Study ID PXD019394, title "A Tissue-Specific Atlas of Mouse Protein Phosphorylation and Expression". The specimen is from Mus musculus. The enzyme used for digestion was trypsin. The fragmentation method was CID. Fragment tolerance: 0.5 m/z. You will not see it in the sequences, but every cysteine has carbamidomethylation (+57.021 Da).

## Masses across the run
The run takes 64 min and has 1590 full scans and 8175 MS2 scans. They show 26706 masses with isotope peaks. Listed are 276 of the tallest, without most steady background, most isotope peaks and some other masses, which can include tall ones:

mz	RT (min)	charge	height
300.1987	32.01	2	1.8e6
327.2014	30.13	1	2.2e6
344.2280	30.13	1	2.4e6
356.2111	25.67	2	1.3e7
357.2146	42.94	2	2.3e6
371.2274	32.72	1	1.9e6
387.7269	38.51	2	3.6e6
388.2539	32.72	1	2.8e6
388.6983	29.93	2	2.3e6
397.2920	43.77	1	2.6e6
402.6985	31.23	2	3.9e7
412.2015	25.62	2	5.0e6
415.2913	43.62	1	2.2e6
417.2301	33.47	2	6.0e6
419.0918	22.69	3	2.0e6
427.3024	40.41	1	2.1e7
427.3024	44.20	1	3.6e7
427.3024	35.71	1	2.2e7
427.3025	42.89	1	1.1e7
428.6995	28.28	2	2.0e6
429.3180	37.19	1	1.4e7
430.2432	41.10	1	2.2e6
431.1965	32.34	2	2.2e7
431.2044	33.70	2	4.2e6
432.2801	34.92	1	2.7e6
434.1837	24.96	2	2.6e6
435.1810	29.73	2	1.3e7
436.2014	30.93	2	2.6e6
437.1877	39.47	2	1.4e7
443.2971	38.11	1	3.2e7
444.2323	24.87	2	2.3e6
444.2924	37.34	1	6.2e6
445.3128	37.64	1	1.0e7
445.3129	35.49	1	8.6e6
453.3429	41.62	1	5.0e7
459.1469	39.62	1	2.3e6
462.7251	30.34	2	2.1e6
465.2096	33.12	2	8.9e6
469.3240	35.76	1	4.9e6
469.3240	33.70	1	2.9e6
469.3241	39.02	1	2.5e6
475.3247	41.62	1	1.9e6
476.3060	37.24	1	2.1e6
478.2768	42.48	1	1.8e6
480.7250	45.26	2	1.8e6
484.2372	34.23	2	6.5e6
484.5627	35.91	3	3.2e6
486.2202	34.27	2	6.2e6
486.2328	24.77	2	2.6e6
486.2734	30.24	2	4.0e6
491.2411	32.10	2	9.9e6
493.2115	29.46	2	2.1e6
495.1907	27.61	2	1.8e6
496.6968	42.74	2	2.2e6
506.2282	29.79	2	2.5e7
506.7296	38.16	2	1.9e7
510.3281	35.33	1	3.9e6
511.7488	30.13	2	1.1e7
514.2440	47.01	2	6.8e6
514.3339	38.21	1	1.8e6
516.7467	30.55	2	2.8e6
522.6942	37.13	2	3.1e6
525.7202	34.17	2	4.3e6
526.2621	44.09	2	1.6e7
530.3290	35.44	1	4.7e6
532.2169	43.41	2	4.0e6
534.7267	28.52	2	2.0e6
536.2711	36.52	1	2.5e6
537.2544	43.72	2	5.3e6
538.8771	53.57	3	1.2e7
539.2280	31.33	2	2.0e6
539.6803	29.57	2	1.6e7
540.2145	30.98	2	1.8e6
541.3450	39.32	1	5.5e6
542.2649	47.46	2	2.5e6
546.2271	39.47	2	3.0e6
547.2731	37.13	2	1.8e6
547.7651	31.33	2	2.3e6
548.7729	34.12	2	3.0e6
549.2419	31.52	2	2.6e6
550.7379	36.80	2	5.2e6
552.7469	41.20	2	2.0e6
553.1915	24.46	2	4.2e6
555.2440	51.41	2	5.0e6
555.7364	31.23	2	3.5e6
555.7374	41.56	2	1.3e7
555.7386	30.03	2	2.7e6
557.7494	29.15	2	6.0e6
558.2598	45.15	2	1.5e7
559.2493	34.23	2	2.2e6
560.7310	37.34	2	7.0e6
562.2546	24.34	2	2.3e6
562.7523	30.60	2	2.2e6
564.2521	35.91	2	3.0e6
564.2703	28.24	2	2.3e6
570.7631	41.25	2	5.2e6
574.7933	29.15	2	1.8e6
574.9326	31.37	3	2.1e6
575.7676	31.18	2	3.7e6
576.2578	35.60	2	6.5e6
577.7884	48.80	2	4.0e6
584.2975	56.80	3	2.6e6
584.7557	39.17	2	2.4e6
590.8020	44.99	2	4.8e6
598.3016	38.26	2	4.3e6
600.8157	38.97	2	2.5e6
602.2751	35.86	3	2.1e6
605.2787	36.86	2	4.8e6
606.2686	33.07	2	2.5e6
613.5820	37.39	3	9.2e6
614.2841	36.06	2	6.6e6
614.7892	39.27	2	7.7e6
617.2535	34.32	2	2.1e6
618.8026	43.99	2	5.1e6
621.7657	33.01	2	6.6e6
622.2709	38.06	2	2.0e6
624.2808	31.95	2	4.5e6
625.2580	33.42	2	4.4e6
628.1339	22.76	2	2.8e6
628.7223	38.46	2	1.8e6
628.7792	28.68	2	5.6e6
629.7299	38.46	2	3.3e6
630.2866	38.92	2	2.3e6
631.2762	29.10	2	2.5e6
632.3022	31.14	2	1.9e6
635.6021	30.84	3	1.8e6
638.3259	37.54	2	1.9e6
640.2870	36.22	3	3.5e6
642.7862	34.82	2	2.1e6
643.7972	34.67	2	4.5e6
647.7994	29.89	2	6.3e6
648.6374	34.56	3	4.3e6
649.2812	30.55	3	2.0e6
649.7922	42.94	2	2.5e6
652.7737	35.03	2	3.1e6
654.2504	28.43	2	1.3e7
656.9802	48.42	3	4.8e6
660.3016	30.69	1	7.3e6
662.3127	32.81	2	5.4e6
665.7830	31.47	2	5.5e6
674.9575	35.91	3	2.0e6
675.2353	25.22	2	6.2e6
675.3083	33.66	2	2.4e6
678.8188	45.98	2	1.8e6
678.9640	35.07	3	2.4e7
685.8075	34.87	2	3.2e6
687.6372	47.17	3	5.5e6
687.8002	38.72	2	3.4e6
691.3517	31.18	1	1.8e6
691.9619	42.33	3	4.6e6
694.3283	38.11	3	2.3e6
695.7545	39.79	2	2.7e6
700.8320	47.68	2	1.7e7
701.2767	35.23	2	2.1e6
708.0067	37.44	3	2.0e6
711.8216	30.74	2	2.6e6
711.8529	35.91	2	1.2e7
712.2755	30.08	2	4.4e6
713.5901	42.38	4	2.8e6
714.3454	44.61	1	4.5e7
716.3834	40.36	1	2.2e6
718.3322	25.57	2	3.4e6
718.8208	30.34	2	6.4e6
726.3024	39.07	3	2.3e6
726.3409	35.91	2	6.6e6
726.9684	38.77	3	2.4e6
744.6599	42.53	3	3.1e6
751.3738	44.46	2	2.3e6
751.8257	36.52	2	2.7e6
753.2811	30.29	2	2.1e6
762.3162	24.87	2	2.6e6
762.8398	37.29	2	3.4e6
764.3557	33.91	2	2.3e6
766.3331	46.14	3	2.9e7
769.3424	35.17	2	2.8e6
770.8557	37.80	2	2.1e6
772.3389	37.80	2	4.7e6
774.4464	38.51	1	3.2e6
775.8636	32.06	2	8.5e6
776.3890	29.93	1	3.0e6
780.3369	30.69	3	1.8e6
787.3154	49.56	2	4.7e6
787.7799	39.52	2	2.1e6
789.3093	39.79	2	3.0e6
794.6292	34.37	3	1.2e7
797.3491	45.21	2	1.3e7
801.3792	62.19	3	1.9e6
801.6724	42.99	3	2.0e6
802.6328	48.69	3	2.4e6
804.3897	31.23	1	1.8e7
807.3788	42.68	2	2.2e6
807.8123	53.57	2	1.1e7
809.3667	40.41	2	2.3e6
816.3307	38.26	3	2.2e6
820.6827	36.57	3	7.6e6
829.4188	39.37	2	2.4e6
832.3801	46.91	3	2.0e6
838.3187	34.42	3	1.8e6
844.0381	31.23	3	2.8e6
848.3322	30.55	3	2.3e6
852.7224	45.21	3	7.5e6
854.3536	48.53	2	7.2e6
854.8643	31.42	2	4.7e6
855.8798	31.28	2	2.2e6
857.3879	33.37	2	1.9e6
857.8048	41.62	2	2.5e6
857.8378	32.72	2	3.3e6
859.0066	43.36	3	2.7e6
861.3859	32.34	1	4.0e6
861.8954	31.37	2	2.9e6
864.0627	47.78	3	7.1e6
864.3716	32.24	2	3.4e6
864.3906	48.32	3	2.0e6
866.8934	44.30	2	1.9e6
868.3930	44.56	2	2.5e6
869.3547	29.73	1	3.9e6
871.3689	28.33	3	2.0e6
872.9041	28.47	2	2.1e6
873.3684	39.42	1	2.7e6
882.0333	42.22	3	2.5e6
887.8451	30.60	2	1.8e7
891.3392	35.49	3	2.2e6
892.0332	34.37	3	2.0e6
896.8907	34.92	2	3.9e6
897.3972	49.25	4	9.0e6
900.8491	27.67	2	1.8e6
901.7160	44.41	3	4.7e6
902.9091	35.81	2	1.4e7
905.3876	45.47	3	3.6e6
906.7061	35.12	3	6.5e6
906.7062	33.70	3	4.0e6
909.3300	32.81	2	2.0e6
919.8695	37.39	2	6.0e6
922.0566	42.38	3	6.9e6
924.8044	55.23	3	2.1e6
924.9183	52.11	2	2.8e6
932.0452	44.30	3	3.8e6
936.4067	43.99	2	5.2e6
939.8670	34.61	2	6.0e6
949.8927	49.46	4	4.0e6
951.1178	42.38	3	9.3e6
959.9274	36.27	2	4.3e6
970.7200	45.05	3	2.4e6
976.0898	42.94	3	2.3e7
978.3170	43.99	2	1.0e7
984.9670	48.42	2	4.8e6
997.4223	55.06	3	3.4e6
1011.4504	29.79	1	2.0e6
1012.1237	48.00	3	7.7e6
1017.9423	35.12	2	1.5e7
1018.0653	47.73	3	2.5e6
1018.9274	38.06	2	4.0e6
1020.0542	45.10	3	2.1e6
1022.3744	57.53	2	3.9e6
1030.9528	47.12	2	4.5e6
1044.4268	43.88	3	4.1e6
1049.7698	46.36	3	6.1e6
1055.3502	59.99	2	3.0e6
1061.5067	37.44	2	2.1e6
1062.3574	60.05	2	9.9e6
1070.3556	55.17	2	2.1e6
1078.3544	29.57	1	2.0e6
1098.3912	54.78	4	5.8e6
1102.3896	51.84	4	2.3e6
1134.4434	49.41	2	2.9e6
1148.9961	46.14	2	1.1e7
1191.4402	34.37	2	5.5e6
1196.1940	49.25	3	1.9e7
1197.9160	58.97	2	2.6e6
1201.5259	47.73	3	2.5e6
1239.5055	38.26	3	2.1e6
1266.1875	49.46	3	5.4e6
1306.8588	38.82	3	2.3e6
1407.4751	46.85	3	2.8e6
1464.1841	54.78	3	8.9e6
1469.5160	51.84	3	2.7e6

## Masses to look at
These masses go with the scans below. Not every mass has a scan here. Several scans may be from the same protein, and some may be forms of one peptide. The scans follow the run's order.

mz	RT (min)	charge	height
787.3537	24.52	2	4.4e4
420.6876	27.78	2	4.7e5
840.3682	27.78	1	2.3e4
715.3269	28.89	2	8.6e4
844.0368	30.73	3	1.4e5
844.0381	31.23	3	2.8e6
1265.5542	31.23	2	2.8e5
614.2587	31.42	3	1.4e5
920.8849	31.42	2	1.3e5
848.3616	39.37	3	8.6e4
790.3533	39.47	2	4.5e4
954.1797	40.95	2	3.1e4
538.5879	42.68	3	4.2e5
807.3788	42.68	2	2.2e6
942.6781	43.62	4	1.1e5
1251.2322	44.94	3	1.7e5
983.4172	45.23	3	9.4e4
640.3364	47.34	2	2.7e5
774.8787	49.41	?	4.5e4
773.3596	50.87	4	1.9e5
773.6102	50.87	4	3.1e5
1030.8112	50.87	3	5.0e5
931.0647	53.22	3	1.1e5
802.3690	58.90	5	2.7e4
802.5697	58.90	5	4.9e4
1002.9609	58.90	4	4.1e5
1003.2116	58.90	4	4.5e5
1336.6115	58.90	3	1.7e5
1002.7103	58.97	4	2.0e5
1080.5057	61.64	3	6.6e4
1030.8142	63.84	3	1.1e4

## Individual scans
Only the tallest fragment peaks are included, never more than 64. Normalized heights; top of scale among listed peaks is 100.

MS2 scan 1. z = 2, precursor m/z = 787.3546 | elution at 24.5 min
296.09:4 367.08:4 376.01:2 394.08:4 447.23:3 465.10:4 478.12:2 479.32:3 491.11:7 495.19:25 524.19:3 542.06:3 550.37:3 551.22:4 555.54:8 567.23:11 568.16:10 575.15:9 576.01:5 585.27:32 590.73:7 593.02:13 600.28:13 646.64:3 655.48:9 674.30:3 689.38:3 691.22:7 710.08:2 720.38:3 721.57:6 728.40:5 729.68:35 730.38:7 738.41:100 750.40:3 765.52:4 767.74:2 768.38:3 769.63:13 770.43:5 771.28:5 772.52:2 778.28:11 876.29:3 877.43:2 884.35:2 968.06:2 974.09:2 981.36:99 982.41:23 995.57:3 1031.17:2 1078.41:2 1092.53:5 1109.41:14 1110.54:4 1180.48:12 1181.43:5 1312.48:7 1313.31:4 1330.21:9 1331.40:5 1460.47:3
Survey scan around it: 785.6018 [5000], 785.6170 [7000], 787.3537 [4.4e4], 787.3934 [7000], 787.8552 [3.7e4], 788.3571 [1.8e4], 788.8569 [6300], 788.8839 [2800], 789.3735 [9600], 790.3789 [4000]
Peptide: S(ph)PEAQPVGQGGNQPK, probability 0.99
Protein: WD repeat-containing protein 62 (Wdr62, Q3U3T8)
Marked peaks: 296.09 = b3-H3PO4 | 367.08 = b4-H3PO4 | 376.01 = b3-H2O | 394.08 = b3 | 465.10 = b4 | 491.11 = y10 2+ | 495.19 = b5-H3PO4 | 575.15 = b5-H2O | 590.73 = y12 2+ | 593.02 = b5 | 600.28 = y6 | 655.48 = y13 2+ | 691.22 = b7-H3PO4 | 738.41 = parent-H3PO4 2+ | 771.28 = b7-H2O | 778.28 = parent-H2O 2+ | 876.29 = b9-H3PO4 | 884.35 = y9 | 981.36 = y10 | 982.41 = y10 M+1 | 1031.17 = b10 | 1109.41 = y11 | 1110.54 = y11 M+1 | 1180.48 = y12 | 1181.43 = y12 M+1 | 1312.48 = b13-H2O | 1330.21 = b13 | 1331.40 = b13 M+1

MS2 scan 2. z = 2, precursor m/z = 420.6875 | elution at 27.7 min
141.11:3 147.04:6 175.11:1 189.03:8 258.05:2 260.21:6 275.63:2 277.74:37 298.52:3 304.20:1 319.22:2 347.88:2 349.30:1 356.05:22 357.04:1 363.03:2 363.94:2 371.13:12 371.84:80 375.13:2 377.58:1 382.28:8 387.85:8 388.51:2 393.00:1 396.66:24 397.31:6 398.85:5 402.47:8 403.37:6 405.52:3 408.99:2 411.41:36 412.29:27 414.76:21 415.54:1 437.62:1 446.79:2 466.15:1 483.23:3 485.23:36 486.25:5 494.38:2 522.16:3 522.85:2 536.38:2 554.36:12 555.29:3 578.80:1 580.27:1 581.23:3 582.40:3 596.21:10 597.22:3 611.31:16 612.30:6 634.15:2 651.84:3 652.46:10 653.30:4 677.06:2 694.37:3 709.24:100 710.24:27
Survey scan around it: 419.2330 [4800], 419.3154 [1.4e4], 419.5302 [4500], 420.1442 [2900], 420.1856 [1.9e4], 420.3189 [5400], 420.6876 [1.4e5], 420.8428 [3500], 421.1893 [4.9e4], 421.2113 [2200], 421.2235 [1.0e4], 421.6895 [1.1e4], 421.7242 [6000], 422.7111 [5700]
Peptide: MGS(ph)PQLK, probability 0.99
Protein: Centrosomal protein of 68 kDa (Cep68, Q8C0D9)
Marked peaks: 147.04 = y1 | 189.03 = b2 | 258.05 = b3-H3PO4 | 260.21 = y2 | 277.74 = y5-H3PO4 2+ | 356.05 = b3 | 357.04 = b3 M+1 | 371.13 = y3-NH3 | 371.84 = parent-H3PO4 2+ | 411.41 = parent-H2O 2+ | 483.23 = b5-H3PO4 | 485.23 = y4 | 486.25 = y4 M+1 | 554.36 = y5-H3PO4 | 555.29 = y5-H3PO4 M+1 | 581.23 = b5 | 596.21 = b6-H3PO4 | 597.22 = b6-H3PO4 M+1 | 611.31 = y6-H3PO4 | 612.30 = y6-H3PO4 M+1 | 709.24 = y6 | 710.24 = y6 M+1

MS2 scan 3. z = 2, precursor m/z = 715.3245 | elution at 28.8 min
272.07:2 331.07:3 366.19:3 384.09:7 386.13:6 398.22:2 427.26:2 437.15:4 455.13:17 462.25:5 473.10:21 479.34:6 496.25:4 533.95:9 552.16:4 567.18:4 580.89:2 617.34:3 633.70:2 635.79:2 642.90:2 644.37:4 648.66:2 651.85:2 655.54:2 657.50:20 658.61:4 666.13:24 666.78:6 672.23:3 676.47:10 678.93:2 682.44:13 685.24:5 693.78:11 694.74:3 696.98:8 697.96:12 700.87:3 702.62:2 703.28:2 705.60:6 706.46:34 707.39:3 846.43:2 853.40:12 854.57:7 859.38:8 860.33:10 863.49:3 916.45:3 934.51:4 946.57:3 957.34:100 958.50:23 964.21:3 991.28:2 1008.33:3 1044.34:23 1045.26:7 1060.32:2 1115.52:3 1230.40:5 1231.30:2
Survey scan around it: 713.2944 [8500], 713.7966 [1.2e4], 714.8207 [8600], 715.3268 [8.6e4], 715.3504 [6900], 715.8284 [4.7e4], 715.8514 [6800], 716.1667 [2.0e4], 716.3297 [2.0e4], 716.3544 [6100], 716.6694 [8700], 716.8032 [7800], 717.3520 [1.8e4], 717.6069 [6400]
Peptide: GADAASPPPVAGS(ph)PR, probability 0.99
Protein: DDB1- and CUL4-associated factor 10 (Dcaf10, A2AKB9)
Marked peaks: 272.07 = y2 | 386.13 = b5 | 398.22 = y4-H3PO4 | 455.13 = b6-H2O | 473.10 = b6 | 496.25 = y4 | 552.16 = b7-H2O | 567.18 = y5 | 666.13 = y6 | 706.46 = parent-H2O 2+ | 859.38 = y9-H3PO4 | 860.33 = y8 | 863.49 = b10 | 916.45 = b11-H2O | 934.51 = b11 | 946.57 = y10-H3PO4 | 957.34 = y9 | 958.50 = y9 M+1 | 1044.34 = y10 | 1045.26 = y10 M+1 | 1060.32 = b13-H3PO4 | 1115.52 = y11

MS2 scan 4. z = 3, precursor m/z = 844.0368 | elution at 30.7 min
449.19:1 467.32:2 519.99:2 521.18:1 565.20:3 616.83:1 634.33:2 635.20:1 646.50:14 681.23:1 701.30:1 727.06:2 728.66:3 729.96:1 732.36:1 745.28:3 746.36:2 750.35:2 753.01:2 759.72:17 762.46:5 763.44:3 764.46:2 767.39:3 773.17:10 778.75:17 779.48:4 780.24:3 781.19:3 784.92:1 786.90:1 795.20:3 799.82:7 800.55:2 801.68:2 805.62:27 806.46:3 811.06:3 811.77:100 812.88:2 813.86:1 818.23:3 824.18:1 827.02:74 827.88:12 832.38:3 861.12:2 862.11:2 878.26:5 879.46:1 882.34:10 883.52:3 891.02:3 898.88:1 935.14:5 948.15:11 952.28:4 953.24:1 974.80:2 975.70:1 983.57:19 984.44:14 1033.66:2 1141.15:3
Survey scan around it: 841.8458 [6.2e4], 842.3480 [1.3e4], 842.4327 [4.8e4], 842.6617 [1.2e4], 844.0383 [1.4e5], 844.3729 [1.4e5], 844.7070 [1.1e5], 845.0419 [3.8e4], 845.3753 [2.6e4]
Peptide: SS(ph)PNVANQPPS(ph)PGGKGPYTSGTAAK, probability 0.75; else S(ph)SPNVANQPPS(ph)PGGKGPYTSGTAAK, probability 0.10
The site of the modification is ambiguous.
Protein: Afadin (Afdn, Q9QZQ1)
Marked peaks, assuming the first: 467.32 = b5-H3PO4 | 565.20 = b5 | 646.50 = y14 2+ | 759.72 = y23 3+ | 778.75 = y16 2+ | 811.77 = parent-H3PO4 3+ | 827.02 = y17 2+ | 878.26 = b8 | 882.34 = y18-H2O 2+ or y18-NH3 2+ | 891.02 = y18 2+ | 948.15 = y19 2+ | 983.57 = y20 2+

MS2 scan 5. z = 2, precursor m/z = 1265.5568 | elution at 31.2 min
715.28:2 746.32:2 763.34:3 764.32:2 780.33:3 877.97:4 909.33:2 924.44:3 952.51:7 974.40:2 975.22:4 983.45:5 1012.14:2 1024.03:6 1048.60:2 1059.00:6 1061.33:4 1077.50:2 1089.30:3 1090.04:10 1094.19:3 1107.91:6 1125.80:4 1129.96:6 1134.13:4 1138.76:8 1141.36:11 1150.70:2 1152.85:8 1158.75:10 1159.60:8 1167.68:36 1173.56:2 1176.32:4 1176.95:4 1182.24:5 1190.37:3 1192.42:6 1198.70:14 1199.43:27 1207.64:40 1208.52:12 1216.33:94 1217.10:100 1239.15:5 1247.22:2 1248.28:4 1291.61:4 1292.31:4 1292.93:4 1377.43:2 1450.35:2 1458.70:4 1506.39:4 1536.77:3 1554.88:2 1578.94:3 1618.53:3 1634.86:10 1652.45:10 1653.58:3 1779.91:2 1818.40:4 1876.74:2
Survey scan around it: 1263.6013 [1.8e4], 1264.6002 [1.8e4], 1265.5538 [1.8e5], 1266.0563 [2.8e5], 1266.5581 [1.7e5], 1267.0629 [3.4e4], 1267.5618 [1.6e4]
Peptide: S(ph)SPNVANQPPS(ph)PGGKGPYTSGTAAK, probability 0.55; else SS(ph)PNVANQPPS(ph)PGGKGPYTSGTAAK, probability 0.40
The site of the modification is ambiguous.
Protein: Afadin (Afdn, Q9QZQ1)
Marked peaks, assuming the first: 877.97 = b8 | 974.40 = b10-H3PO4 | 975.22 = b9 | 1090.04 = y22 2+ | 1107.91 = b23-H3PO4 2+ | 1141.36 = b11-H3PO4 | 1176.32 = y13-H2O | 1216.33 = parent-H3PO4 2+ | 1239.15 = b11 | 1291.61 = y14 | 1450.35 = b14 | 1618.53 = b16-NH3 | 1652.45 = y17 | 1653.58 = y17 M+1 | 1876.74 = y19-H2O

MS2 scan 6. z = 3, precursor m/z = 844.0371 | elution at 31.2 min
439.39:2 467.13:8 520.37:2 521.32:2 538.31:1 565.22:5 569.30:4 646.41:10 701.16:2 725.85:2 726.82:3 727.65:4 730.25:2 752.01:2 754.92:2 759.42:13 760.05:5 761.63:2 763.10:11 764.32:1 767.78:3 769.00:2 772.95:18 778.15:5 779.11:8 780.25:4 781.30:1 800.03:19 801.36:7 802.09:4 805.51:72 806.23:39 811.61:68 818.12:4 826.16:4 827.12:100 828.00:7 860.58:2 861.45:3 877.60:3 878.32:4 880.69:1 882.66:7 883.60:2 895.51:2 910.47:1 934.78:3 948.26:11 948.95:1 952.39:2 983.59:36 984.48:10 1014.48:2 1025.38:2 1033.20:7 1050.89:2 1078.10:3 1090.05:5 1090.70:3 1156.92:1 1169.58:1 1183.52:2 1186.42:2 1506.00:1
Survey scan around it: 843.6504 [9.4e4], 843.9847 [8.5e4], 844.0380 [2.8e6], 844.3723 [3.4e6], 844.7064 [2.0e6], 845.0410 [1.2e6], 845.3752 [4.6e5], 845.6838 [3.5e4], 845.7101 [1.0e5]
Peptide: SS(ph)PNVANQPPS(ph)PGGKGPYTSGTAAK, probability 0.90; else S(ph)SPNVANQPPS(ph)PGGKGPYTSGTAAK, probability 0.10
The site of the modification is ambiguous.
Protein: Afadin (Afdn, Q9QZQ1)
Marked peaks, assuming the first: 467.13 = b5-H3PO4 | 538.31 = b6-H3PO4 | 565.22 = b5 | 569.30 = y12 2+ | 646.41 = y14 2+ | 759.42 = y23 3+ | 811.61 = parent-H3PO4 3+ | 827.12 = y17 2+ | 861.45 = b8-NH3 | 878.32 = b8 | 895.51 = y9 | 948.26 = y19 2+ or b18 2+ | 952.39 = y10 | 983.59 = y20 2+ | 1033.20 = y21 2+

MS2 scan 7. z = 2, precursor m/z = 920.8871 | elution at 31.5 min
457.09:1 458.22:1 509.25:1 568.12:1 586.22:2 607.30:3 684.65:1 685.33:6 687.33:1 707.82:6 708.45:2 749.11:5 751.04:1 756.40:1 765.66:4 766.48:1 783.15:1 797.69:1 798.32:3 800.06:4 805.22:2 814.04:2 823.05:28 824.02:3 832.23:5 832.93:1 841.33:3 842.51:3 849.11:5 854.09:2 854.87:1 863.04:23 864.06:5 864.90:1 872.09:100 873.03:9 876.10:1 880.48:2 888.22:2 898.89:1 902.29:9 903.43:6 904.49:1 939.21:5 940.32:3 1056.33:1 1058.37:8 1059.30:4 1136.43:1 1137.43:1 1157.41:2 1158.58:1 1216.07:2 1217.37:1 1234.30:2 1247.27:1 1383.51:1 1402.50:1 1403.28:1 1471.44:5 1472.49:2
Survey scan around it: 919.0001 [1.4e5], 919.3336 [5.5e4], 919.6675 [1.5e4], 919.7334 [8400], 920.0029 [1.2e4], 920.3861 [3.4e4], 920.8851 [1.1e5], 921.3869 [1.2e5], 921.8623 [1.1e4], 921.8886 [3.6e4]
Peptide: SGS(ph)DAGEVRPPTPAS(ph)PR, probability 0.85; else S(ph)GSDAGEVRPPTPAS(ph)PR, probability 0.10
The site of the modification is ambiguous.
Protein: Signal-induced proliferation-associated protein 1 (Sipa1, P46062)
Marked peaks, assuming the first: 457.09 = b6-H3PO4 | 607.30 = y5 | 685.33 = b8-H3PO4 | 707.82 = y13 2+ | 841.33 = b9-H3PO4 | 872.09 = parent-H3PO4 2+ | 902.29 = y8 | 903.43 = y8 M+1 | 939.21 = b9 | 940.32 = b9 M+1 | 1058.37 = y9 | 1059.30 = y9 M+1 | 1136.43 = b12-H3PO4 | 1471.44 = b15-H3PO4 | 1472.49 = b15-H3PO4 M+1

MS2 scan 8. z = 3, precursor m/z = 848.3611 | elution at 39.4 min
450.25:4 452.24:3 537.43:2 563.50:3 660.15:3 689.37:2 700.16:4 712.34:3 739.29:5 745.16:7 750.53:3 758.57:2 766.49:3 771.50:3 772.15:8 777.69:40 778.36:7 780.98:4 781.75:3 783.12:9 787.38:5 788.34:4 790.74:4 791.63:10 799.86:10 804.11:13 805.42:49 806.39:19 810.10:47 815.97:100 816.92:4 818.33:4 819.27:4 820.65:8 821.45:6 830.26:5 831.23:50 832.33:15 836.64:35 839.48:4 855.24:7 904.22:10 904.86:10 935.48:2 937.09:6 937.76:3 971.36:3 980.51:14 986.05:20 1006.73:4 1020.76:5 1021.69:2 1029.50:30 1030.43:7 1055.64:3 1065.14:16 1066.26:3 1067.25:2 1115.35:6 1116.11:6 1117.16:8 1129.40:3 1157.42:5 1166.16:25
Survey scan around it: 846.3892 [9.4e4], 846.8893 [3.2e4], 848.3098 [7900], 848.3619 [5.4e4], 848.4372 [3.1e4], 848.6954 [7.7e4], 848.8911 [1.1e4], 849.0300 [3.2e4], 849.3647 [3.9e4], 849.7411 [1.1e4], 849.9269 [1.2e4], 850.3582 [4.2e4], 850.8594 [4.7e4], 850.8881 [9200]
Peptide: LVTTASYS(ph)SGDS(ph)QAIDSHISTSR, probability 0.40; else LVTTASYSS(ph)GDS(ph)QAIDSHISTSR, probability 0.20; else LVTTASYS(ph)S(ph)GDSQAIDSHISTSR, probability 0.20
The site of the modification is ambiguous.
Protein: SUN domain-containing protein 1 (Sun1, Q9D666), if the peptide is right
Marked peaks, assuming the first: 450.25 = y4 | 777.69 = y14 2+ or y21 3+ | 787.38 = y7 | 805.42 = b8-H3PO4 | 806.39 = b8-H3PO4 M+1 | 815.97 = parent-H3PO4 3+ | 820.65 = y15 2+ | 904.22 = y16 2+ | 937.09 = y17-H3PO4 2+ | 980.51 = y18-H3PO4 2+ | 986.05 = y17 2+ | 1029.50 = y18 2+ or b10-H2O | 1065.14 = y19 2+ | 1117.16 = y21-H3PO4 2+ | 1166.16 = y21 2+

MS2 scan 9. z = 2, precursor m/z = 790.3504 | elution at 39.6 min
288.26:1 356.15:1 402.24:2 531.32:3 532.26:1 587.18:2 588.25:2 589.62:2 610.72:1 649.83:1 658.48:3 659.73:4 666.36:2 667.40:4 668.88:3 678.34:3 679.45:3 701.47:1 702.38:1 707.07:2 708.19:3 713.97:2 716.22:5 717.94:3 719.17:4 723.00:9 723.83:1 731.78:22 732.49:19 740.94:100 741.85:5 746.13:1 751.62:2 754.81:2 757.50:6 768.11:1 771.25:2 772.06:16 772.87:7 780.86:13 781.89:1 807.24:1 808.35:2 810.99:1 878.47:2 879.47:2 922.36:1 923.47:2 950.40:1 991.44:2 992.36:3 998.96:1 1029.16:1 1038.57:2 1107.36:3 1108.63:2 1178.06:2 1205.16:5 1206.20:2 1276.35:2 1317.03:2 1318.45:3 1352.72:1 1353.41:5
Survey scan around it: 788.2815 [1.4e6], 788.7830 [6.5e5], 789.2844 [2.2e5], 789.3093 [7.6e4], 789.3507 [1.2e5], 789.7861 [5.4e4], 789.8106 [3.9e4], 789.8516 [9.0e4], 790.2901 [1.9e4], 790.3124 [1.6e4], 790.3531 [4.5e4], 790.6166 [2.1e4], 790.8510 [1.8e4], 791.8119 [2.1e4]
Peptide: M(ox)AAEEM(ox)QWPVPMK, probability 0.25
Protein: SH3 domain-binding protein 2 (Sh3bp2, Q06649), if the peptide is right
Marked peaks: 757.50 = y6 | 780.86 = parent-H2O 2+ | 992.36 = b8-NH3

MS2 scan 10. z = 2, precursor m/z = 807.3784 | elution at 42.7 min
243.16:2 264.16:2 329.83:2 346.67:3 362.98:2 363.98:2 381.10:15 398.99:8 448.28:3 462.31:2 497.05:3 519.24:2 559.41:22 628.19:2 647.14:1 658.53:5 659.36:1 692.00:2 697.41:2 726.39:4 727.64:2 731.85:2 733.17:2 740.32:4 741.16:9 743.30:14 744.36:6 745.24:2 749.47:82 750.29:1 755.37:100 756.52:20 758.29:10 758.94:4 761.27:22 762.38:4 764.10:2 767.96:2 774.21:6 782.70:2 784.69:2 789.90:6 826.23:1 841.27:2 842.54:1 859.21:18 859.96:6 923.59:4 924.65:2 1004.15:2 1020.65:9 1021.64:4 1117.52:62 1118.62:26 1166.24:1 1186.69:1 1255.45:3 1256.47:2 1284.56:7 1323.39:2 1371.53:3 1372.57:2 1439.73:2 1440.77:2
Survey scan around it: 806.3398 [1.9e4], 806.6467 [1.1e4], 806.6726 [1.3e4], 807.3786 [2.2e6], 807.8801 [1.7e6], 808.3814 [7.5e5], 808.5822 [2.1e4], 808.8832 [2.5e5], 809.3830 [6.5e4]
Peptide: NQSS(ph)PPPAPPLCLR, probability 0.95
Protein: WD repeat-containing protein 62 (Wdr62, Q3U3T8)
Marked peaks: 243.16 = b2 | 398.99 = b4-H3PO4 | 448.28 = y3 | 462.31 = y8 2+ | 497.05 = b4 | 559.41 = y10 2+ | 658.53 = y5 | 659.36 = y5 M+1 | 741.16 = y13-H2O 2+ | 755.37 = y6 | 756.52 = y6 M+1 | 758.29 = parent-H3PO4 2+ | 761.27 = b8-H3PO4 | 762.38 = b8-H3PO4 M+1 | 859.21 = b8 | 923.59 = y8 | 924.65 = y8 M+1 | 1020.65 = y9 | 1021.64 = y9 M+1 | 1117.52 = y10 | 1118.62 = y10 M+1 | 1186.69 = y11-H3PO4 | 1284.56 = y11 | 1371.53 = y12 | 1372.57 = y12 M+1

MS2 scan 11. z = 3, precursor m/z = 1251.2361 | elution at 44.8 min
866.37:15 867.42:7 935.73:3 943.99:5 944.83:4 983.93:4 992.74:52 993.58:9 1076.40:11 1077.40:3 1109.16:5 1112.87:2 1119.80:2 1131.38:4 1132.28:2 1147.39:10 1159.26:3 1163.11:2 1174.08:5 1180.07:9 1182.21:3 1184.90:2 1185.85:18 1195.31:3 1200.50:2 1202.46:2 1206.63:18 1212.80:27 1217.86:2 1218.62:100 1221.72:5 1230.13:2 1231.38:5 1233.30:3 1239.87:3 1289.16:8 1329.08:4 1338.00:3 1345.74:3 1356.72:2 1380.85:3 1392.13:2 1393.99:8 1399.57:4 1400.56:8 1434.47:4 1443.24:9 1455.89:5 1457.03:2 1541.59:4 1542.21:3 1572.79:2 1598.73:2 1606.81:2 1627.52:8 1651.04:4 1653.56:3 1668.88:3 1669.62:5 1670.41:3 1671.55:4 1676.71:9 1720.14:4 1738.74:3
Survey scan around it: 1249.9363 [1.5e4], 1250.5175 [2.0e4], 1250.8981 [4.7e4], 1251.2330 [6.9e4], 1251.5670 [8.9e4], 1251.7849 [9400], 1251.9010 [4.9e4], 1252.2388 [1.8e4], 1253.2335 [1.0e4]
Peptide: ITS(ph)VSTGNLCTEEQS(ph)PPPRPEAYPIPTQTYTR with an M+1 precursor, probability 0.30; else ITSVS(ph)TGNLCTEEQS(ph)PPPRPEAYPIPTQTYTR with an M+1 precursor, probability 0.25; else IT(ph)SVSTGNLCTEEQS(ph)PPPRPEAYPIPTQTYTR with an M+1 precursor, probability 0.10; else ITSVST(ph)GNLCTEEQS(ph)PPPRPEAYPIPTQTYTR with an M+1 precursor, probability 0.10
The site of the modification is ambiguous.
Protein: Afadin (Afdn, Q9QZQ1), if the peptide is right
Marked peaks, assuming the first: 866.37 = y7 | 867.42 = y7 M+1 | 943.99 = y16 2+ | 992.74 = y17 2+ | 1076.40 = y9 or y18 2+ | 1147.39 = b20-H2O 2+ | 1218.62 = parent-H3PO4 3+ | 1289.16 = b23-H3PO4 2+ | 1443.24 = b25 2+ | 1669.62 = b15-H3PO4 | 1676.71 = y29-NH3 2+ or y29-H2O 2+

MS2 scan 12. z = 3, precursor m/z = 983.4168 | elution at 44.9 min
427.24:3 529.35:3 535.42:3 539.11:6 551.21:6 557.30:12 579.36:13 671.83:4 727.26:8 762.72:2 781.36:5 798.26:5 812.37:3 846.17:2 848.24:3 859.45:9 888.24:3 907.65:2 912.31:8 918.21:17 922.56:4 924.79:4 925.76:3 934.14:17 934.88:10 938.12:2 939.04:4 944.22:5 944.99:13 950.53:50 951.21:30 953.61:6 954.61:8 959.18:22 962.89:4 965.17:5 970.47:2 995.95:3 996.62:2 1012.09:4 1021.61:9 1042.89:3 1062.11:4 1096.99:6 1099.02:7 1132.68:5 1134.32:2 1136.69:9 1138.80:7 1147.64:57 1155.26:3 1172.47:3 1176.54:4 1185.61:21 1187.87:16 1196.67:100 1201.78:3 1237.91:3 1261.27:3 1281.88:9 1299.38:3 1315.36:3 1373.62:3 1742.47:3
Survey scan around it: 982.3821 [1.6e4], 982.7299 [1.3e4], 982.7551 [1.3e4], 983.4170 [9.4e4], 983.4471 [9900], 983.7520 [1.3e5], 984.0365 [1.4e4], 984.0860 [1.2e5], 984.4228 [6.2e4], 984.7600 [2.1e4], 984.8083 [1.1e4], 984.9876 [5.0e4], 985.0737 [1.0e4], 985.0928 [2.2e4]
Peptide: unknown

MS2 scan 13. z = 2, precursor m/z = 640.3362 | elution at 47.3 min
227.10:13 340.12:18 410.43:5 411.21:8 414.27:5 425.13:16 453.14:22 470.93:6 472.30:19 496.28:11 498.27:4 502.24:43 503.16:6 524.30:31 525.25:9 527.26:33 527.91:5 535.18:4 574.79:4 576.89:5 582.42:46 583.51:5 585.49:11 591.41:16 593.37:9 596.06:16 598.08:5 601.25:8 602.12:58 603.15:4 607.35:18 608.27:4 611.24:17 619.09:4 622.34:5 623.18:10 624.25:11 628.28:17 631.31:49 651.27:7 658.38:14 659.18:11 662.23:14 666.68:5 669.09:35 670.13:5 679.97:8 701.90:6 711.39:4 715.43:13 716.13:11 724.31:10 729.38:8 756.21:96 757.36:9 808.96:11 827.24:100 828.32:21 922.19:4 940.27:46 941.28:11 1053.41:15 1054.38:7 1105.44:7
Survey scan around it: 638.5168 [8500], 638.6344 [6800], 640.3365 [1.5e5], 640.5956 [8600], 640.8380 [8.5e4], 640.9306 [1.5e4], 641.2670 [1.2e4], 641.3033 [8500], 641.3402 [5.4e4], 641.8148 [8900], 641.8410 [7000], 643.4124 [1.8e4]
Peptide: LLLLASS(ph)PTER, probability 0.95; else LLLLASSPT(ph)ER, probability 0.05
The site of the modification is ambiguous.
Protein: Rho GTPase-activating protein 29 (Arhgap29, Q8CGF1)
Marked peaks, assuming the first: 227.10 = b2 | 340.12 = b3 | 414.27 = y7 2+ | 425.13 = a4 | 453.14 = b4 | 496.28 = a5 | 502.24 = y4 | 503.16 = y4 M+1 | 524.30 = b5 | 525.25 = b5 M+1 | 527.26 = y9 2+ | 591.41 = parent-H3PO4 2+ | 593.37 = b6-H2O | 611.24 = b6 | 631.31 = parent-H2O 2+ | 651.27 = y5-H2O | 658.38 = y6-H3PO4 | 669.09 = y5 | 670.13 = y5 M+1 | 729.38 = y7-H3PO4 | 756.21 = y6 | 757.36 = y6 M+1 | 827.24 = y7 | 828.32 = y7 M+1 | 922.19 = y8-H2O | 940.27 = y8 | 941.28 = y8 M+1 | 1053.41 = y9 | 1054.38 = y9 M+1 | 1105.44 = b10

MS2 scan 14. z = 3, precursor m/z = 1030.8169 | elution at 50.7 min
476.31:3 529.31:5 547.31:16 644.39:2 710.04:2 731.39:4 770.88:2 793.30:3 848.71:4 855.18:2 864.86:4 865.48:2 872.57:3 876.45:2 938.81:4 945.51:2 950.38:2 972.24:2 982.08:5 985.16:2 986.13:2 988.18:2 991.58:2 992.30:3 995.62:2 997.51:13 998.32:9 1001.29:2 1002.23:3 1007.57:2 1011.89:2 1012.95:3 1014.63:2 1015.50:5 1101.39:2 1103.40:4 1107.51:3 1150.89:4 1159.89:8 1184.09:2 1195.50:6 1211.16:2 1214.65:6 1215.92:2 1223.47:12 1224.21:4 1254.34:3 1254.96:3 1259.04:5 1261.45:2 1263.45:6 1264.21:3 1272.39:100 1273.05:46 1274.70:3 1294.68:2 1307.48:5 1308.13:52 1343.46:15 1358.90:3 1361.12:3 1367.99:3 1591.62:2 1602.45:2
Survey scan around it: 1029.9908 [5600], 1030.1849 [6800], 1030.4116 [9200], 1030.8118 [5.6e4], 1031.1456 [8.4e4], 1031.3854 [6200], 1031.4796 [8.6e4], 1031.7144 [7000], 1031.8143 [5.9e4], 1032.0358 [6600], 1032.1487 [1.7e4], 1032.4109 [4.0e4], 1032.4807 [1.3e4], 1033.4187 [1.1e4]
Peptide: AGEFAAPGALELSAATASASQAKLS(ph)PSSS(ph)PR, probability 0.40; else AGEFAAPGALELSAATASASQAKLS(ph)PSS(ph)SPR, probability 0.05; else AGEFAAPGALELSAATASASQAKLS(ph)PS(ph)SSPR, probability 0.05; else AGEFAAPGALELSAATAS(ph)ASQAKLSPSSS(ph)PR, probability 0.05
The site of the modification is ambiguous.
Protein: DDB1- and CUL4-associated factor 10 (Dcaf10, A2AKB9), if the peptide is right
Marked peaks, assuming the first: 476.31 = b5 | 529.31 = b6-H2O | 547.31 = b6 | 644.39 = b7 | 997.51 = b11-NH3 | 1014.63 = b11 | 1103.40 = y21 2+ | 1107.51 = b24 2+ | 1195.50 = y23 2+ | 1214.65 = b13 | 1259.04 = y26-H3PO4 2+ | 1272.39 = y25 2+ | 1294.68 = y27-H3PO4 2+ | 1308.13 = y26 2+ | 1343.46 = y27 2+ | 1361.12 = b29-H3PO4 2+

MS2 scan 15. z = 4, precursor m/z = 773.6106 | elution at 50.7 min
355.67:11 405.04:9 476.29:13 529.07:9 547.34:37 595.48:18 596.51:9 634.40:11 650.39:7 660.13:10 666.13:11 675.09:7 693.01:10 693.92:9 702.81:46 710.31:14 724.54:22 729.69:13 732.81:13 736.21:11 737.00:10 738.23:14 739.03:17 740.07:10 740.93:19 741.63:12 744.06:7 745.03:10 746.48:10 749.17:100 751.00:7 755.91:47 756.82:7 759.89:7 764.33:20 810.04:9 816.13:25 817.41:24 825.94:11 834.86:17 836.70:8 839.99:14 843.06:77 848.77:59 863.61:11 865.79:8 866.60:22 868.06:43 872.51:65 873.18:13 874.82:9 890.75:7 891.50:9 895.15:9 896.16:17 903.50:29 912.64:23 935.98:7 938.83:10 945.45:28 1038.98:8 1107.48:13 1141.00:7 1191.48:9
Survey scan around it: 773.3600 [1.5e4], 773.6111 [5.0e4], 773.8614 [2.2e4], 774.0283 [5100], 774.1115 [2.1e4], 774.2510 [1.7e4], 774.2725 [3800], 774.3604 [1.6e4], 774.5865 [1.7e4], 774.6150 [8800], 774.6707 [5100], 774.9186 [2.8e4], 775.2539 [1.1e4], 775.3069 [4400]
Peptide: AGEFAAPGALELSAATASASQAKLS(ph)PSSS(ph)PR with an M+1 precursor, probability 0.60; else AGEFAAPGALELSAATASASQAKLS(ph)PSS(ph)SPR with an M+1 precursor, probability 0.20; else AGEFAAPGALELSAATASASQAKLS(ph)PS(ph)SSPR with an M+1 precursor, probability 0.15
The site of the modification is ambiguous.
Protein: DDB1- and CUL4-associated factor 10 (Dcaf10, A2AKB9)
Marked peaks, assuming the first: 355.67 = y6 2+ | 405.04 = b4 | 476.29 = b5 | 547.34 = b6 | 595.48 = y10 2+ | 702.81 = y12 2+ | 710.31 = y6 | 729.69 = b16 2+ | 736.21 = y21 3+ | 749.17 = parent-H3PO4 4+ | 755.91 = b17-H2O 2+ | 817.41 = y15 2+ | 848.77 = y25 3+ | 868.06 = y16 2+ | 872.51 = y26 3+ | 903.50 = y17 2+ | 938.83 = y18 2+ | 945.45 = y28 3+ | 1038.98 = y20 2+ | 1107.48 = b24 2+ | 1191.48 = b25 2+

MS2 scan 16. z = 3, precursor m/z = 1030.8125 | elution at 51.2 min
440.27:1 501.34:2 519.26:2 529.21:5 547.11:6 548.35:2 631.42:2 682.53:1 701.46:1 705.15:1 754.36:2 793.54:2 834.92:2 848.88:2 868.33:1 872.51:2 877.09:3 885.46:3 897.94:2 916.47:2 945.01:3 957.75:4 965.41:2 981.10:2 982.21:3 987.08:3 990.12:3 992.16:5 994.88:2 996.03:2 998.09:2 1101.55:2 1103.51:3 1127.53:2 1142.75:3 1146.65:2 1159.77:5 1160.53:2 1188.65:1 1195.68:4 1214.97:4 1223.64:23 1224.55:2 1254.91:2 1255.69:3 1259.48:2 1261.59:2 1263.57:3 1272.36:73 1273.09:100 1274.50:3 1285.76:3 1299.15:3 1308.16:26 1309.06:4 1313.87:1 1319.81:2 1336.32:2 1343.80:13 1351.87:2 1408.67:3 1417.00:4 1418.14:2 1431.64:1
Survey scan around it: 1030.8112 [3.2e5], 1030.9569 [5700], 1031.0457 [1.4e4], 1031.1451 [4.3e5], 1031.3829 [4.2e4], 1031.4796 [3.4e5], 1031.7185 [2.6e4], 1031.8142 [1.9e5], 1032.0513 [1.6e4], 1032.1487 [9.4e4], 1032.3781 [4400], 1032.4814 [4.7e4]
Peptide: AGEFAAPGALELSAATASASQAKLS(ph)PSSS(ph)PR, probability 0.25; else AGEFAAPGALELSAATASASQAKLS(ph)PS(ph)SSPR, probability 0.05; else AGEFAAPGALELSAATAS(ph)ASQAKLS(ph)PSSSPR, probability 0.05; else AGEFAAPGALELSAATASASQAKLS(ph)PSS(ph)SPR, probability 0.05
The site of the modification is ambiguous.
Protein: DDB1- and CUL4-associated factor 10 (Dcaf10, A2AKB9), if the peptide is right
Marked peaks, assuming the first: 529.21 = b6-H2O | 885.46 = b10 | 987.08 = b22 2+ | 990.12 = y20-H3PO4 2+ | 1101.55 = y9-NH3 | 1103.51 = y21 2+ | 1146.65 = y23-H3PO4 2+ | 1195.68 = y23 2+ | 1223.64 = y25-H3PO4 2+ | 1273.09 = y25 2+ | 1285.76 = b14 | 1308.16 = y26 2+ | 1343.80 = y27 2+

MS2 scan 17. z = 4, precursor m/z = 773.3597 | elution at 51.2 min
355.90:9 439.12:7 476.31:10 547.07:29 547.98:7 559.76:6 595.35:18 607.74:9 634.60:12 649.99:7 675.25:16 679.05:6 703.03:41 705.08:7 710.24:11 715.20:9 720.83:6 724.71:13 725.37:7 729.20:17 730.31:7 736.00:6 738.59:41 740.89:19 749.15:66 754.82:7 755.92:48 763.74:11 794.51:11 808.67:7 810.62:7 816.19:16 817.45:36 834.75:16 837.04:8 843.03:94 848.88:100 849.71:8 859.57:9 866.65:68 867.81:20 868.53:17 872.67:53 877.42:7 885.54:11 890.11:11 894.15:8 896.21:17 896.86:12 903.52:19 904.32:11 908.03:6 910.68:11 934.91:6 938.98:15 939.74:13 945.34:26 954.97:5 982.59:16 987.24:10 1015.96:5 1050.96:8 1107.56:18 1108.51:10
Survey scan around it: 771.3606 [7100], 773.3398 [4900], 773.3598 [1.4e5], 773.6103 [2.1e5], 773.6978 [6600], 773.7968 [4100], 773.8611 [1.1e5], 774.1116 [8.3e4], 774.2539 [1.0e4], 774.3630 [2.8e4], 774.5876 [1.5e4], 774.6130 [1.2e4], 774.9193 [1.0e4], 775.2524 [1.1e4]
Peptide: AGEFAAPGALELSAATASASQAKLS(ph)PSSS(ph)PR, probability 0.60; else AGEFAAPGALELSAATASASQAKLS(ph)PSS(ph)SPR, probability 0.15; else AGEFAAPGALELSAATASASQAKLS(ph)PS(ph)SSPR, probability 0.15
The site of the modification is ambiguous.
Protein: DDB1- and CUL4-associated factor 10 (Dcaf10, A2AKB9)
Marked peaks, assuming the first: 355.90 = y6 2+ | 439.12 = y3 | 476.31 = b5 | 547.07 = b6 | 547.98 = b6 M+1 | 559.76 = y9 2+ | 595.35 = y10 2+ or y5-H2O | 679.05 = b15 2+ | 703.03 = y12 2+ | 710.24 = y6 | 738.59 = y13 2+ | 749.15 = parent-H3PO4 4+ | 755.92 = b17-H2O 2+ | 817.45 = y15 2+ | 848.88 = y25 3+ | 872.67 = y26 3+ | 877.42 = y7 | 885.54 = b10 | 896.21 = y27 3+ | 903.52 = y17 2+ | 938.98 = y18 2+ | 945.34 = y28 3+ | 982.59 = y19 2+ | 987.24 = b22 2+ | 1050.96 = b23 2+ | 1107.56 = b24 2+

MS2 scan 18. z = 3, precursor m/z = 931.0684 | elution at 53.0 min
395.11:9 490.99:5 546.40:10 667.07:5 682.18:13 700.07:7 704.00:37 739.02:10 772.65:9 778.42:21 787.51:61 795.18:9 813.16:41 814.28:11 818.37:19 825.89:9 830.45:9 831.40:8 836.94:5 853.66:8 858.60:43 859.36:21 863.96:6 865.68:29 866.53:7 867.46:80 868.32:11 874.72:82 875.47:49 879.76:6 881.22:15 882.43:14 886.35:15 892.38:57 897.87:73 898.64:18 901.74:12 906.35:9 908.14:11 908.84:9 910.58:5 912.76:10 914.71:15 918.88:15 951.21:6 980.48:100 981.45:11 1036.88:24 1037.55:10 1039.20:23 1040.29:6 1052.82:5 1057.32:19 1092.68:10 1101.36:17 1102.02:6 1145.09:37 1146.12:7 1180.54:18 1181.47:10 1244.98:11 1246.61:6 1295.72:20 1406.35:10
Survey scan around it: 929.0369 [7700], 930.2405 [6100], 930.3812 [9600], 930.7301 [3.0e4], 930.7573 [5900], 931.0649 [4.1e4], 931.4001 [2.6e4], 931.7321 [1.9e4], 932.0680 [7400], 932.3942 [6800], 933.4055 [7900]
Peptide: EATEASELILCS(ph)PEAEVSLT(ph)GMHR with an M+1 precursor, probability 0.70; else EATEASELILCS(ph)PEAEVS(ph)LTGMHR with an M+1 precursor, probability 0.30
The site of the modification is ambiguous.
Protein: WD repeat-containing protein 62 (Wdr62, Q3U3T8)
Marked peaks, assuming the first: 490.99 = y8 2+ | 704.00 = y12 2+ | 778.42 = y13-H2O 2+ | 787.51 = y13 2+ or y20 3+ | 818.37 = y14-H3PO4 2+ | 830.45 = y21 3+ | 867.46 = y14 2+ | 874.72 = y15-H3PO4 2+ | 881.22 = y7 | 897.87 = parent-H3PO4 3+ | 906.35 = b17-H3PO4 2+ or b16 2+ | 980.48 = y8 or y16 2+ | 1036.88 = y17 2+ | 1052.82 = y18-H3PO4 2+ | 1057.32 = b10 | 1101.36 = y18 2+ | 1145.09 = y19 2+ | 1180.54 = y10 or y20 2+ | 1244.98 = y21 2+ | 1246.61 = y22-H3PO4 2+ | 1295.72 = y22 2+

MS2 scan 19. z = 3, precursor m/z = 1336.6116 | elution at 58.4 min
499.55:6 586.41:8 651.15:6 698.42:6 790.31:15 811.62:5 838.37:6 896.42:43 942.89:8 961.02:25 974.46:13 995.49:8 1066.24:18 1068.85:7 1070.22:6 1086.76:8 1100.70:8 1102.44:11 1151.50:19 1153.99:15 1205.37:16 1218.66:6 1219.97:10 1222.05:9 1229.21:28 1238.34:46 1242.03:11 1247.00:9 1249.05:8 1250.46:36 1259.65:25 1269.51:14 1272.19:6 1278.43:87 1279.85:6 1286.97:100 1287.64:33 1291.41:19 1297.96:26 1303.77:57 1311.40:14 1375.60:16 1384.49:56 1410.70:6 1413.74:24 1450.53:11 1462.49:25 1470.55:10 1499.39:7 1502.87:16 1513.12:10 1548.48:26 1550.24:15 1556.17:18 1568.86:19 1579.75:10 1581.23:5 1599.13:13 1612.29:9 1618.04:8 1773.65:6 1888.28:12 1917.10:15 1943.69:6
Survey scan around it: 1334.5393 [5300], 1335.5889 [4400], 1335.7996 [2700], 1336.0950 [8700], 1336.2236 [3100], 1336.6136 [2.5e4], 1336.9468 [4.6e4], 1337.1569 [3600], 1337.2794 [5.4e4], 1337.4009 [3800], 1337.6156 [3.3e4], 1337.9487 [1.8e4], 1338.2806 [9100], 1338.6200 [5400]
Peptide: LQDISELLATGVGLS(ph)DS(ph)EVEPDGEHNTTELPQAVAGR, probability 0.90
Protein: Suppressor of SWI4 1 homolog (Ppan, Q91YU8)
Marked peaks: 698.42 = y7 | 790.31 = y15 2+ | 811.62 = y8 | 896.42 = y17 2+ | 961.02 = y18 2+ | 1066.24 = y20-H2O 2+ | 1151.50 = y32 3+ | 1250.46 = y23-H3PO4 2+ or y35-H2O 3+ | 1279.85 = b13-H2O | 1303.77 = parent-H3PO4 3+ | 1375.60 = y25-H2O 2+ or y13-H2O | 1384.49 = y25 2+ | 1410.70 = b14 | 1413.74 = y27-H3PO4 2+ | 1462.49 = y27 2+ | 1513.12 = y28 2+ | 1548.48 = y29 2+ | 1550.24 = b29-H3PO4 2+ | 1556.17 = y30-H3PO4 2+ | 1579.75 = y15 | 1599.13 = b29 2+

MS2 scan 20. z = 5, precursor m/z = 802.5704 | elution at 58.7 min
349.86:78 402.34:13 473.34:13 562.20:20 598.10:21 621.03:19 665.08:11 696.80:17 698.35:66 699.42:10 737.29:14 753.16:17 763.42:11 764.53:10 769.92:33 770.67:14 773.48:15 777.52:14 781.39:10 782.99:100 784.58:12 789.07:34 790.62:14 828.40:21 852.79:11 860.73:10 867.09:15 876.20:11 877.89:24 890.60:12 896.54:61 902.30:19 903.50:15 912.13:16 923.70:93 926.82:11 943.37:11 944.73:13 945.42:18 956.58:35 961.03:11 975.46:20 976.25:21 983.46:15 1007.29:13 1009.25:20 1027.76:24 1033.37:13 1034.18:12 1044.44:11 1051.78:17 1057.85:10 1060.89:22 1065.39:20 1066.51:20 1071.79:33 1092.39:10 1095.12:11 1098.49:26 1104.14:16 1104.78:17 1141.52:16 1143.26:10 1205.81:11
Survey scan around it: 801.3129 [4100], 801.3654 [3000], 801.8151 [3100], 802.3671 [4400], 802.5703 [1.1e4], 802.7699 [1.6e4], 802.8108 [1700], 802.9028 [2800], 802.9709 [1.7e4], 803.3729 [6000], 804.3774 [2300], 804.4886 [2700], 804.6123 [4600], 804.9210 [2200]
Peptide: LQDISELLATGVGLS(ph)DS(ph)EVEPDGEHNTTELPQAVAGR with an M+1 precursor, probability 0.40; else LQDIS(ph)ELLATGVGLSDS(ph)EVEPDGEHNTTELPQAVAGR with an M+1 precursor, probability 0.15; else LQDISELLAT(ph)GVGLSDS(ph)EVEPDGEHNTTELPQAVAGR with an M+1 precursor, probability 0.15; else LQDIS(ph)ELLATGVGLS(ph)DSEVEPDGEHNTTELPQAVAGR with an M+1 precursor, probability 0.10
The site of the modification is ambiguous.
Protein: Suppressor of SWI4 1 homolog (Ppan, Q91YU8), if the peptide is right
Marked peaks, assuming the first: 349.86 = y7 2+ | 402.34 = y4 | 473.34 = y5 | 698.35 = y7 | 699.42 = y7 M+1 | 781.39 = b7-H2O | 782.99 = parent-H3PO4 5+ | 790.62 = y15 2+ | 896.54 = y17 2+ | 923.70 = y25 3+ | 956.58 = y26 3+ | 961.03 = y18 2+ | 983.46 = b9 | 1044.44 = b19 2+ | 1141.52 = b11

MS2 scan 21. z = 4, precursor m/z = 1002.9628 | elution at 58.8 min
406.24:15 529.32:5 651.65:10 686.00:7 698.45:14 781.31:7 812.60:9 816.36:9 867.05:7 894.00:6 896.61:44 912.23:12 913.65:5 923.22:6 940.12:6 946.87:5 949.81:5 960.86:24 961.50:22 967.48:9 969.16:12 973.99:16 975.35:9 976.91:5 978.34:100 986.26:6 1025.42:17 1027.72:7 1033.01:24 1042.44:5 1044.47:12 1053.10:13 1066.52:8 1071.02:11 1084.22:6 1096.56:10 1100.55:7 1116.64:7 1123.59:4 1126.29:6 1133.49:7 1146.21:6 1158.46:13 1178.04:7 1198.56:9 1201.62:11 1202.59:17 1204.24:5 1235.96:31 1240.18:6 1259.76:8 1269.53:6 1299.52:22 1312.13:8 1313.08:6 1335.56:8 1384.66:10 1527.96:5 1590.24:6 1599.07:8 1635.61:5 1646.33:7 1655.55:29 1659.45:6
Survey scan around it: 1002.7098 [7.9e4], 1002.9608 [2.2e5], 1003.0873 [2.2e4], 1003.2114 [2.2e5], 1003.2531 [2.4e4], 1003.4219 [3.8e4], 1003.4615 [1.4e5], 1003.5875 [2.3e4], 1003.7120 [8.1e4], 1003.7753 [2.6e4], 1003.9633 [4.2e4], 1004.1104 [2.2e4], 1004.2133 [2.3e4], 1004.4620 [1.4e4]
Peptide: LQDISELLATGVGLS(ph)DS(ph)EVEPDGEHNTTELPQAVAGR with an M+1 precursor, probability 0.75; else LQDIS(ph)ELLATGVGLSDS(ph)EVEPDGEHNTTELPQAVAGR with an M+1 precursor, probability 0.05
The site of the modification is ambiguous.
Protein: Suppressor of SWI4 1 homolog (Ppan, Q91YU8)
Marked peaks, assuming the first: 406.24 = y8 2+ | 529.32 = a5 | 698.45 = y7 | 896.61 = y17 2+ | 960.86 = y18 2+ | 978.34 = parent-H3PO4 4+ | 1033.01 = y29 3+ | 1044.47 = b19 2+ | 1123.59 = b11-H2O | 1158.46 = y21 2+ | 1335.56 = y25-H3PO4 2+ | 1384.66 = y25 2+ or b26-H3PO4 2+ | 1590.24 = b29-H2O 2+ | 1599.07 = b29 2+ | 1655.55 = b31-H3PO4 2+ or b30 2+

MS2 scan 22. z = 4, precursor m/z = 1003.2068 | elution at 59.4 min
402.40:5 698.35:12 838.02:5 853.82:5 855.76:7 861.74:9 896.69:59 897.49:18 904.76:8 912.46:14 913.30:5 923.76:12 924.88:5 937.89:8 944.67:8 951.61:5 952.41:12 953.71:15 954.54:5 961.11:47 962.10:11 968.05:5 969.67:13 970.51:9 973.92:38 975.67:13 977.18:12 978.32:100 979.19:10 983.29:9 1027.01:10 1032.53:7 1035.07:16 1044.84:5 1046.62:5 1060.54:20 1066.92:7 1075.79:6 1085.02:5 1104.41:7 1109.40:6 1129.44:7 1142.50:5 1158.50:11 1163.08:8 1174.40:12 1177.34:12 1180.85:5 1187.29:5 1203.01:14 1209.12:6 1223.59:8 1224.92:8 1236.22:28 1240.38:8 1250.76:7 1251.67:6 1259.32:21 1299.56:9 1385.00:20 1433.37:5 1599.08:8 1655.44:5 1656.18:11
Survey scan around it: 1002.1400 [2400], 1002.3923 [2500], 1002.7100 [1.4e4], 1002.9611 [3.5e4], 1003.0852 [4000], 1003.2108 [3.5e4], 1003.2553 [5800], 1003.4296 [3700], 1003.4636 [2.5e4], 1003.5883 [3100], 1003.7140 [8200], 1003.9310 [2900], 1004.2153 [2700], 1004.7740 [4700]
Peptide: LQDISELLATGVGLS(ph)DS(ph)EVEPDGEHNTTELPQAVAGR with an M+2 precursor, probability 0.35; else LQDISELLATGVGLS(ph)DS(ph)EVEPDGEHN(deam)TTELPQAVAGR with an M+1 precursor, probability 0.30; else LQ(deam)DISELLATGVGLS(ph)DS(ph)EVEPDGEHNTTELPQAVAGR with an M+1 precursor, probability 0.15
Either deamidation, or the instrument picked a heavier isotope.
Protein: Suppressor of SWI4 1 homolog (Ppan, Q91YU8), if the peptide is right
Marked peaks, assuming the first: 402.40 = y4 | 698.35 = y7 | 896.69 = y17 2+ | 904.76 = y24 3+ | 912.46 = b8 | 913.30 = b8 M+1 | 952.41 = y18-NH3 2+ or y18-H2O 2+ | 961.11 = y18 2+ | 975.67 = y27 3+ | 978.32 = parent-H3PO4 4+ | 1142.50 = y11 | 1158.50 = y21 2+ | 1259.32 = b24-H3PO4 2+ | 1599.08 = b29 2+ | 1655.44 = b31-H3PO4 2+ | 1656.18 = b30 2+

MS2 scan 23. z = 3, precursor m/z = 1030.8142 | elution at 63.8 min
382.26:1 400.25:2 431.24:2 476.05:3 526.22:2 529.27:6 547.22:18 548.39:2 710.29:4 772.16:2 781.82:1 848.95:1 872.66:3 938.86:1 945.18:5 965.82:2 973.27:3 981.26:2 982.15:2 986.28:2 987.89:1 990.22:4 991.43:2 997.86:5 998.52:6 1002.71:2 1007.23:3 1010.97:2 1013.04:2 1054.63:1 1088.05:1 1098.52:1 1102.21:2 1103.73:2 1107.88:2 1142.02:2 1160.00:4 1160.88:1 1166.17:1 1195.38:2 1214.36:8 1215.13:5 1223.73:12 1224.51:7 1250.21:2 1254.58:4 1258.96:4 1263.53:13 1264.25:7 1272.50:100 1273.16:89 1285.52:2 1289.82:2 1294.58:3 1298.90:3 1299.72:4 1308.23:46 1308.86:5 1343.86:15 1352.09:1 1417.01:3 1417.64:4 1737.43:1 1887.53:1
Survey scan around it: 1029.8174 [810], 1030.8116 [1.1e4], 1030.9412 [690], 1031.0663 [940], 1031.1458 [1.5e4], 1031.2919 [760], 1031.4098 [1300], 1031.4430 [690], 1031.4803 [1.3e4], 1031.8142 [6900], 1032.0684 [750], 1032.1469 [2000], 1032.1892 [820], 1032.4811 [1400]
Peptide: AGEFAAPGALELSAATAS(ph)ASQAKLSPSSS(ph)PR, probability 0.25; else AGEFAAPGALELSAATASAS(ph)QAKLSPSSS(ph)PR, probability 0.20; else AGEFAAPGALELSAATASASQAKLS(ph)PSSS(ph)PR, probability 0.20; else AGEFAAPGALELSAATAS(ph)ASQAKLSPSS(ph)SPR, probability 0.05
The site of the modification is ambiguous.
Protein: DDB1- and CUL4-associated factor 10 (Dcaf10, A2AKB9), if the peptide is right
Marked peaks, assuming the first: 476.05 = b5 | 529.27 = b6-H2O | 547.22 = b6 | 548.39 = b6 M+1 | 710.29 = y6 | 872.66 = y26 3+ | 945.18 = y28 3+ | 973.27 = y19-H2O 2+ | 990.22 = y20-H3PO4 2+ | 1007.23 = y30 3+ | 1160.00 = y22 2+ | 1214.36 = b13 | 1223.73 = y25-H3PO4 2+ | 1258.96 = y26-H3PO4 2+ | 1263.53 = y25-H2O 2+ | 1272.50 = y25 2+ | 1285.52 = b14 | 1294.58 = y27-H3PO4 2+ | 1308.23 = y26 2+ | 1343.86 = y27 2+ | 1417.64 = y28 2+

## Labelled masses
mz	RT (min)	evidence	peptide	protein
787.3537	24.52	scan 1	S(ph)PEAQPVGQGGNQPK	Wdr62
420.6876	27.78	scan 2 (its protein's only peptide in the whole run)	MGS(ph)PQLK	Cep68 (rests on one peptide)
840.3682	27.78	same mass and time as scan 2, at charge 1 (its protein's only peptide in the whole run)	MGS(ph)PQLK	Cep68 (rests on one peptide)
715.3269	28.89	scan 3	GADAASPPPVAGS(ph)PR	Dcaf10
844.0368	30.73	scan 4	SS(ph)PNVANQPPS(ph)PGGKGPYTSGTAAK (site uncertain)	Afdn
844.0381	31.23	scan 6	SS(ph)PNVANQPPS(ph)PGGKGPYTSGTAAK (site uncertain)	Afdn
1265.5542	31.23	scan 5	S(ph)SPNVANQPPS(ph)PGGKGPYTSGTAAK (site uncertain)	Afdn
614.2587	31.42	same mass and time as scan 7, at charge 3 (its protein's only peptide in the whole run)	SGS(ph)DAGEVRPPTPAS(ph)PR (site uncertain)	Sipa1 (rests on one peptide)
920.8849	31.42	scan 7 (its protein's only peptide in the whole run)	SGS(ph)DAGEVRPPTPAS(ph)PR (site uncertain)	Sipa1 (rests on one peptide)
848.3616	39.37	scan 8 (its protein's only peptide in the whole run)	LVTTASYS(ph)SGDS(ph)QAIDSHISTSR (only a guess)	Sun1, if the peptide is right (rests on one peptide)
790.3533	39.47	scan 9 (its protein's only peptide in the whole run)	M(ox)AAEEM(ox)QWPVPMK (only a guess)	Sh3bp2, if the peptide is right (rests on one peptide)
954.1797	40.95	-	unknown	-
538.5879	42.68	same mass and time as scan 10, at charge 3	NQSS(ph)PPPAPPLCLR	Wdr62
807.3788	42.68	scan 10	NQSS(ph)PPPAPPLCLR	Wdr62
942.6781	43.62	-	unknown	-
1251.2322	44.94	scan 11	ITS(ph)VSTGNLCTEEQS(ph)PPPRPEAYPIPTQTYTR with an M+1 precursor (only a guess)	Afdn, if the peptide is right
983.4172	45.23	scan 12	unknown	-
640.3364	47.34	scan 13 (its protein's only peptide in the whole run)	LLLLASS(ph)PTER (site uncertain)	Arhgap29 (rests on one peptide)
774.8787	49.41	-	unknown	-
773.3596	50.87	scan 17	AGEFAAPGALELSAATASASQAKLS(ph)PSSS(ph)PR (site uncertain)	Dcaf10
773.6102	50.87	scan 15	AGEFAAPGALELSAATASASQAKLS(ph)PSSS(ph)PR with an M+1 precursor (site uncertain)	Dcaf10
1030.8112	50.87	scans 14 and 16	AGEFAAPGALELSAATASASQAKLS(ph)PSSS(ph)PR (only a guess)	Dcaf10, if the peptide is right
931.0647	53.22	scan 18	EATEASELILCS(ph)PEAEVSLT(ph)GMHR with an M+1 precursor (site uncertain)	Wdr62
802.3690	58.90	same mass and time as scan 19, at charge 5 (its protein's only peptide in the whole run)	LQDISELLATGVGLS(ph)DS(ph)EVEPDGEHNTTELPQAVAGR	Ppan (rests on one peptide)
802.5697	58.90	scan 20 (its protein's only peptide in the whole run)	LQDISELLATGVGLS(ph)DS(ph)EVEPDGEHNTTELPQAVAGR with an M+1 precursor (only a guess)	Ppan, if the peptide is right (rests on one peptide)
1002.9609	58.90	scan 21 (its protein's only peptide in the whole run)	LQDISELLATGVGLS(ph)DS(ph)EVEPDGEHNTTELPQAVAGR with an M+1 precursor (site uncertain)	Ppan (rests on one peptide)
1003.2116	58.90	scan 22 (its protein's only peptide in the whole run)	LQDISELLATGVGLS(ph)DS(ph)EVEPDGEHNTTELPQAVAGR with an M+2 precursor (only a guess)	Ppan, if the peptide is right (rests on one peptide)
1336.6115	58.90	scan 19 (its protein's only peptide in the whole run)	LQDISELLATGVGLS(ph)DS(ph)EVEPDGEHNTTELPQAVAGR	Ppan (rests on one peptide)
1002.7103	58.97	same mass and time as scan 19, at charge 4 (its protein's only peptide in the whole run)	LQDISELLATGVGLS(ph)DS(ph)EVEPDGEHNTTELPQAVAGR	Ppan (rests on one peptide)
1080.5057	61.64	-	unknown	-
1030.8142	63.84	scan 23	AGEFAAPGALELSAATAS(ph)ASQAKLSPSSS(ph)PR (only a guess)	Dcaf10, if the peptide is right

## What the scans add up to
- Scans 1, 10 and 18: 3 peptides of WD repeat-containing protein 62 (Wdr62, Q3U3T8). These scans cover residues 30-43, 955-978 and 1143-1157 of its 1523 residues.
- Scans 3, 15 and 17: 2 peptides of DDB1- and CUL4-associated factor 10 (Dcaf10, A2AKB9). These scans cover residues 45-59 and 72-102 of its 566 residues. Scans 14, 16 and 23 may belong here too.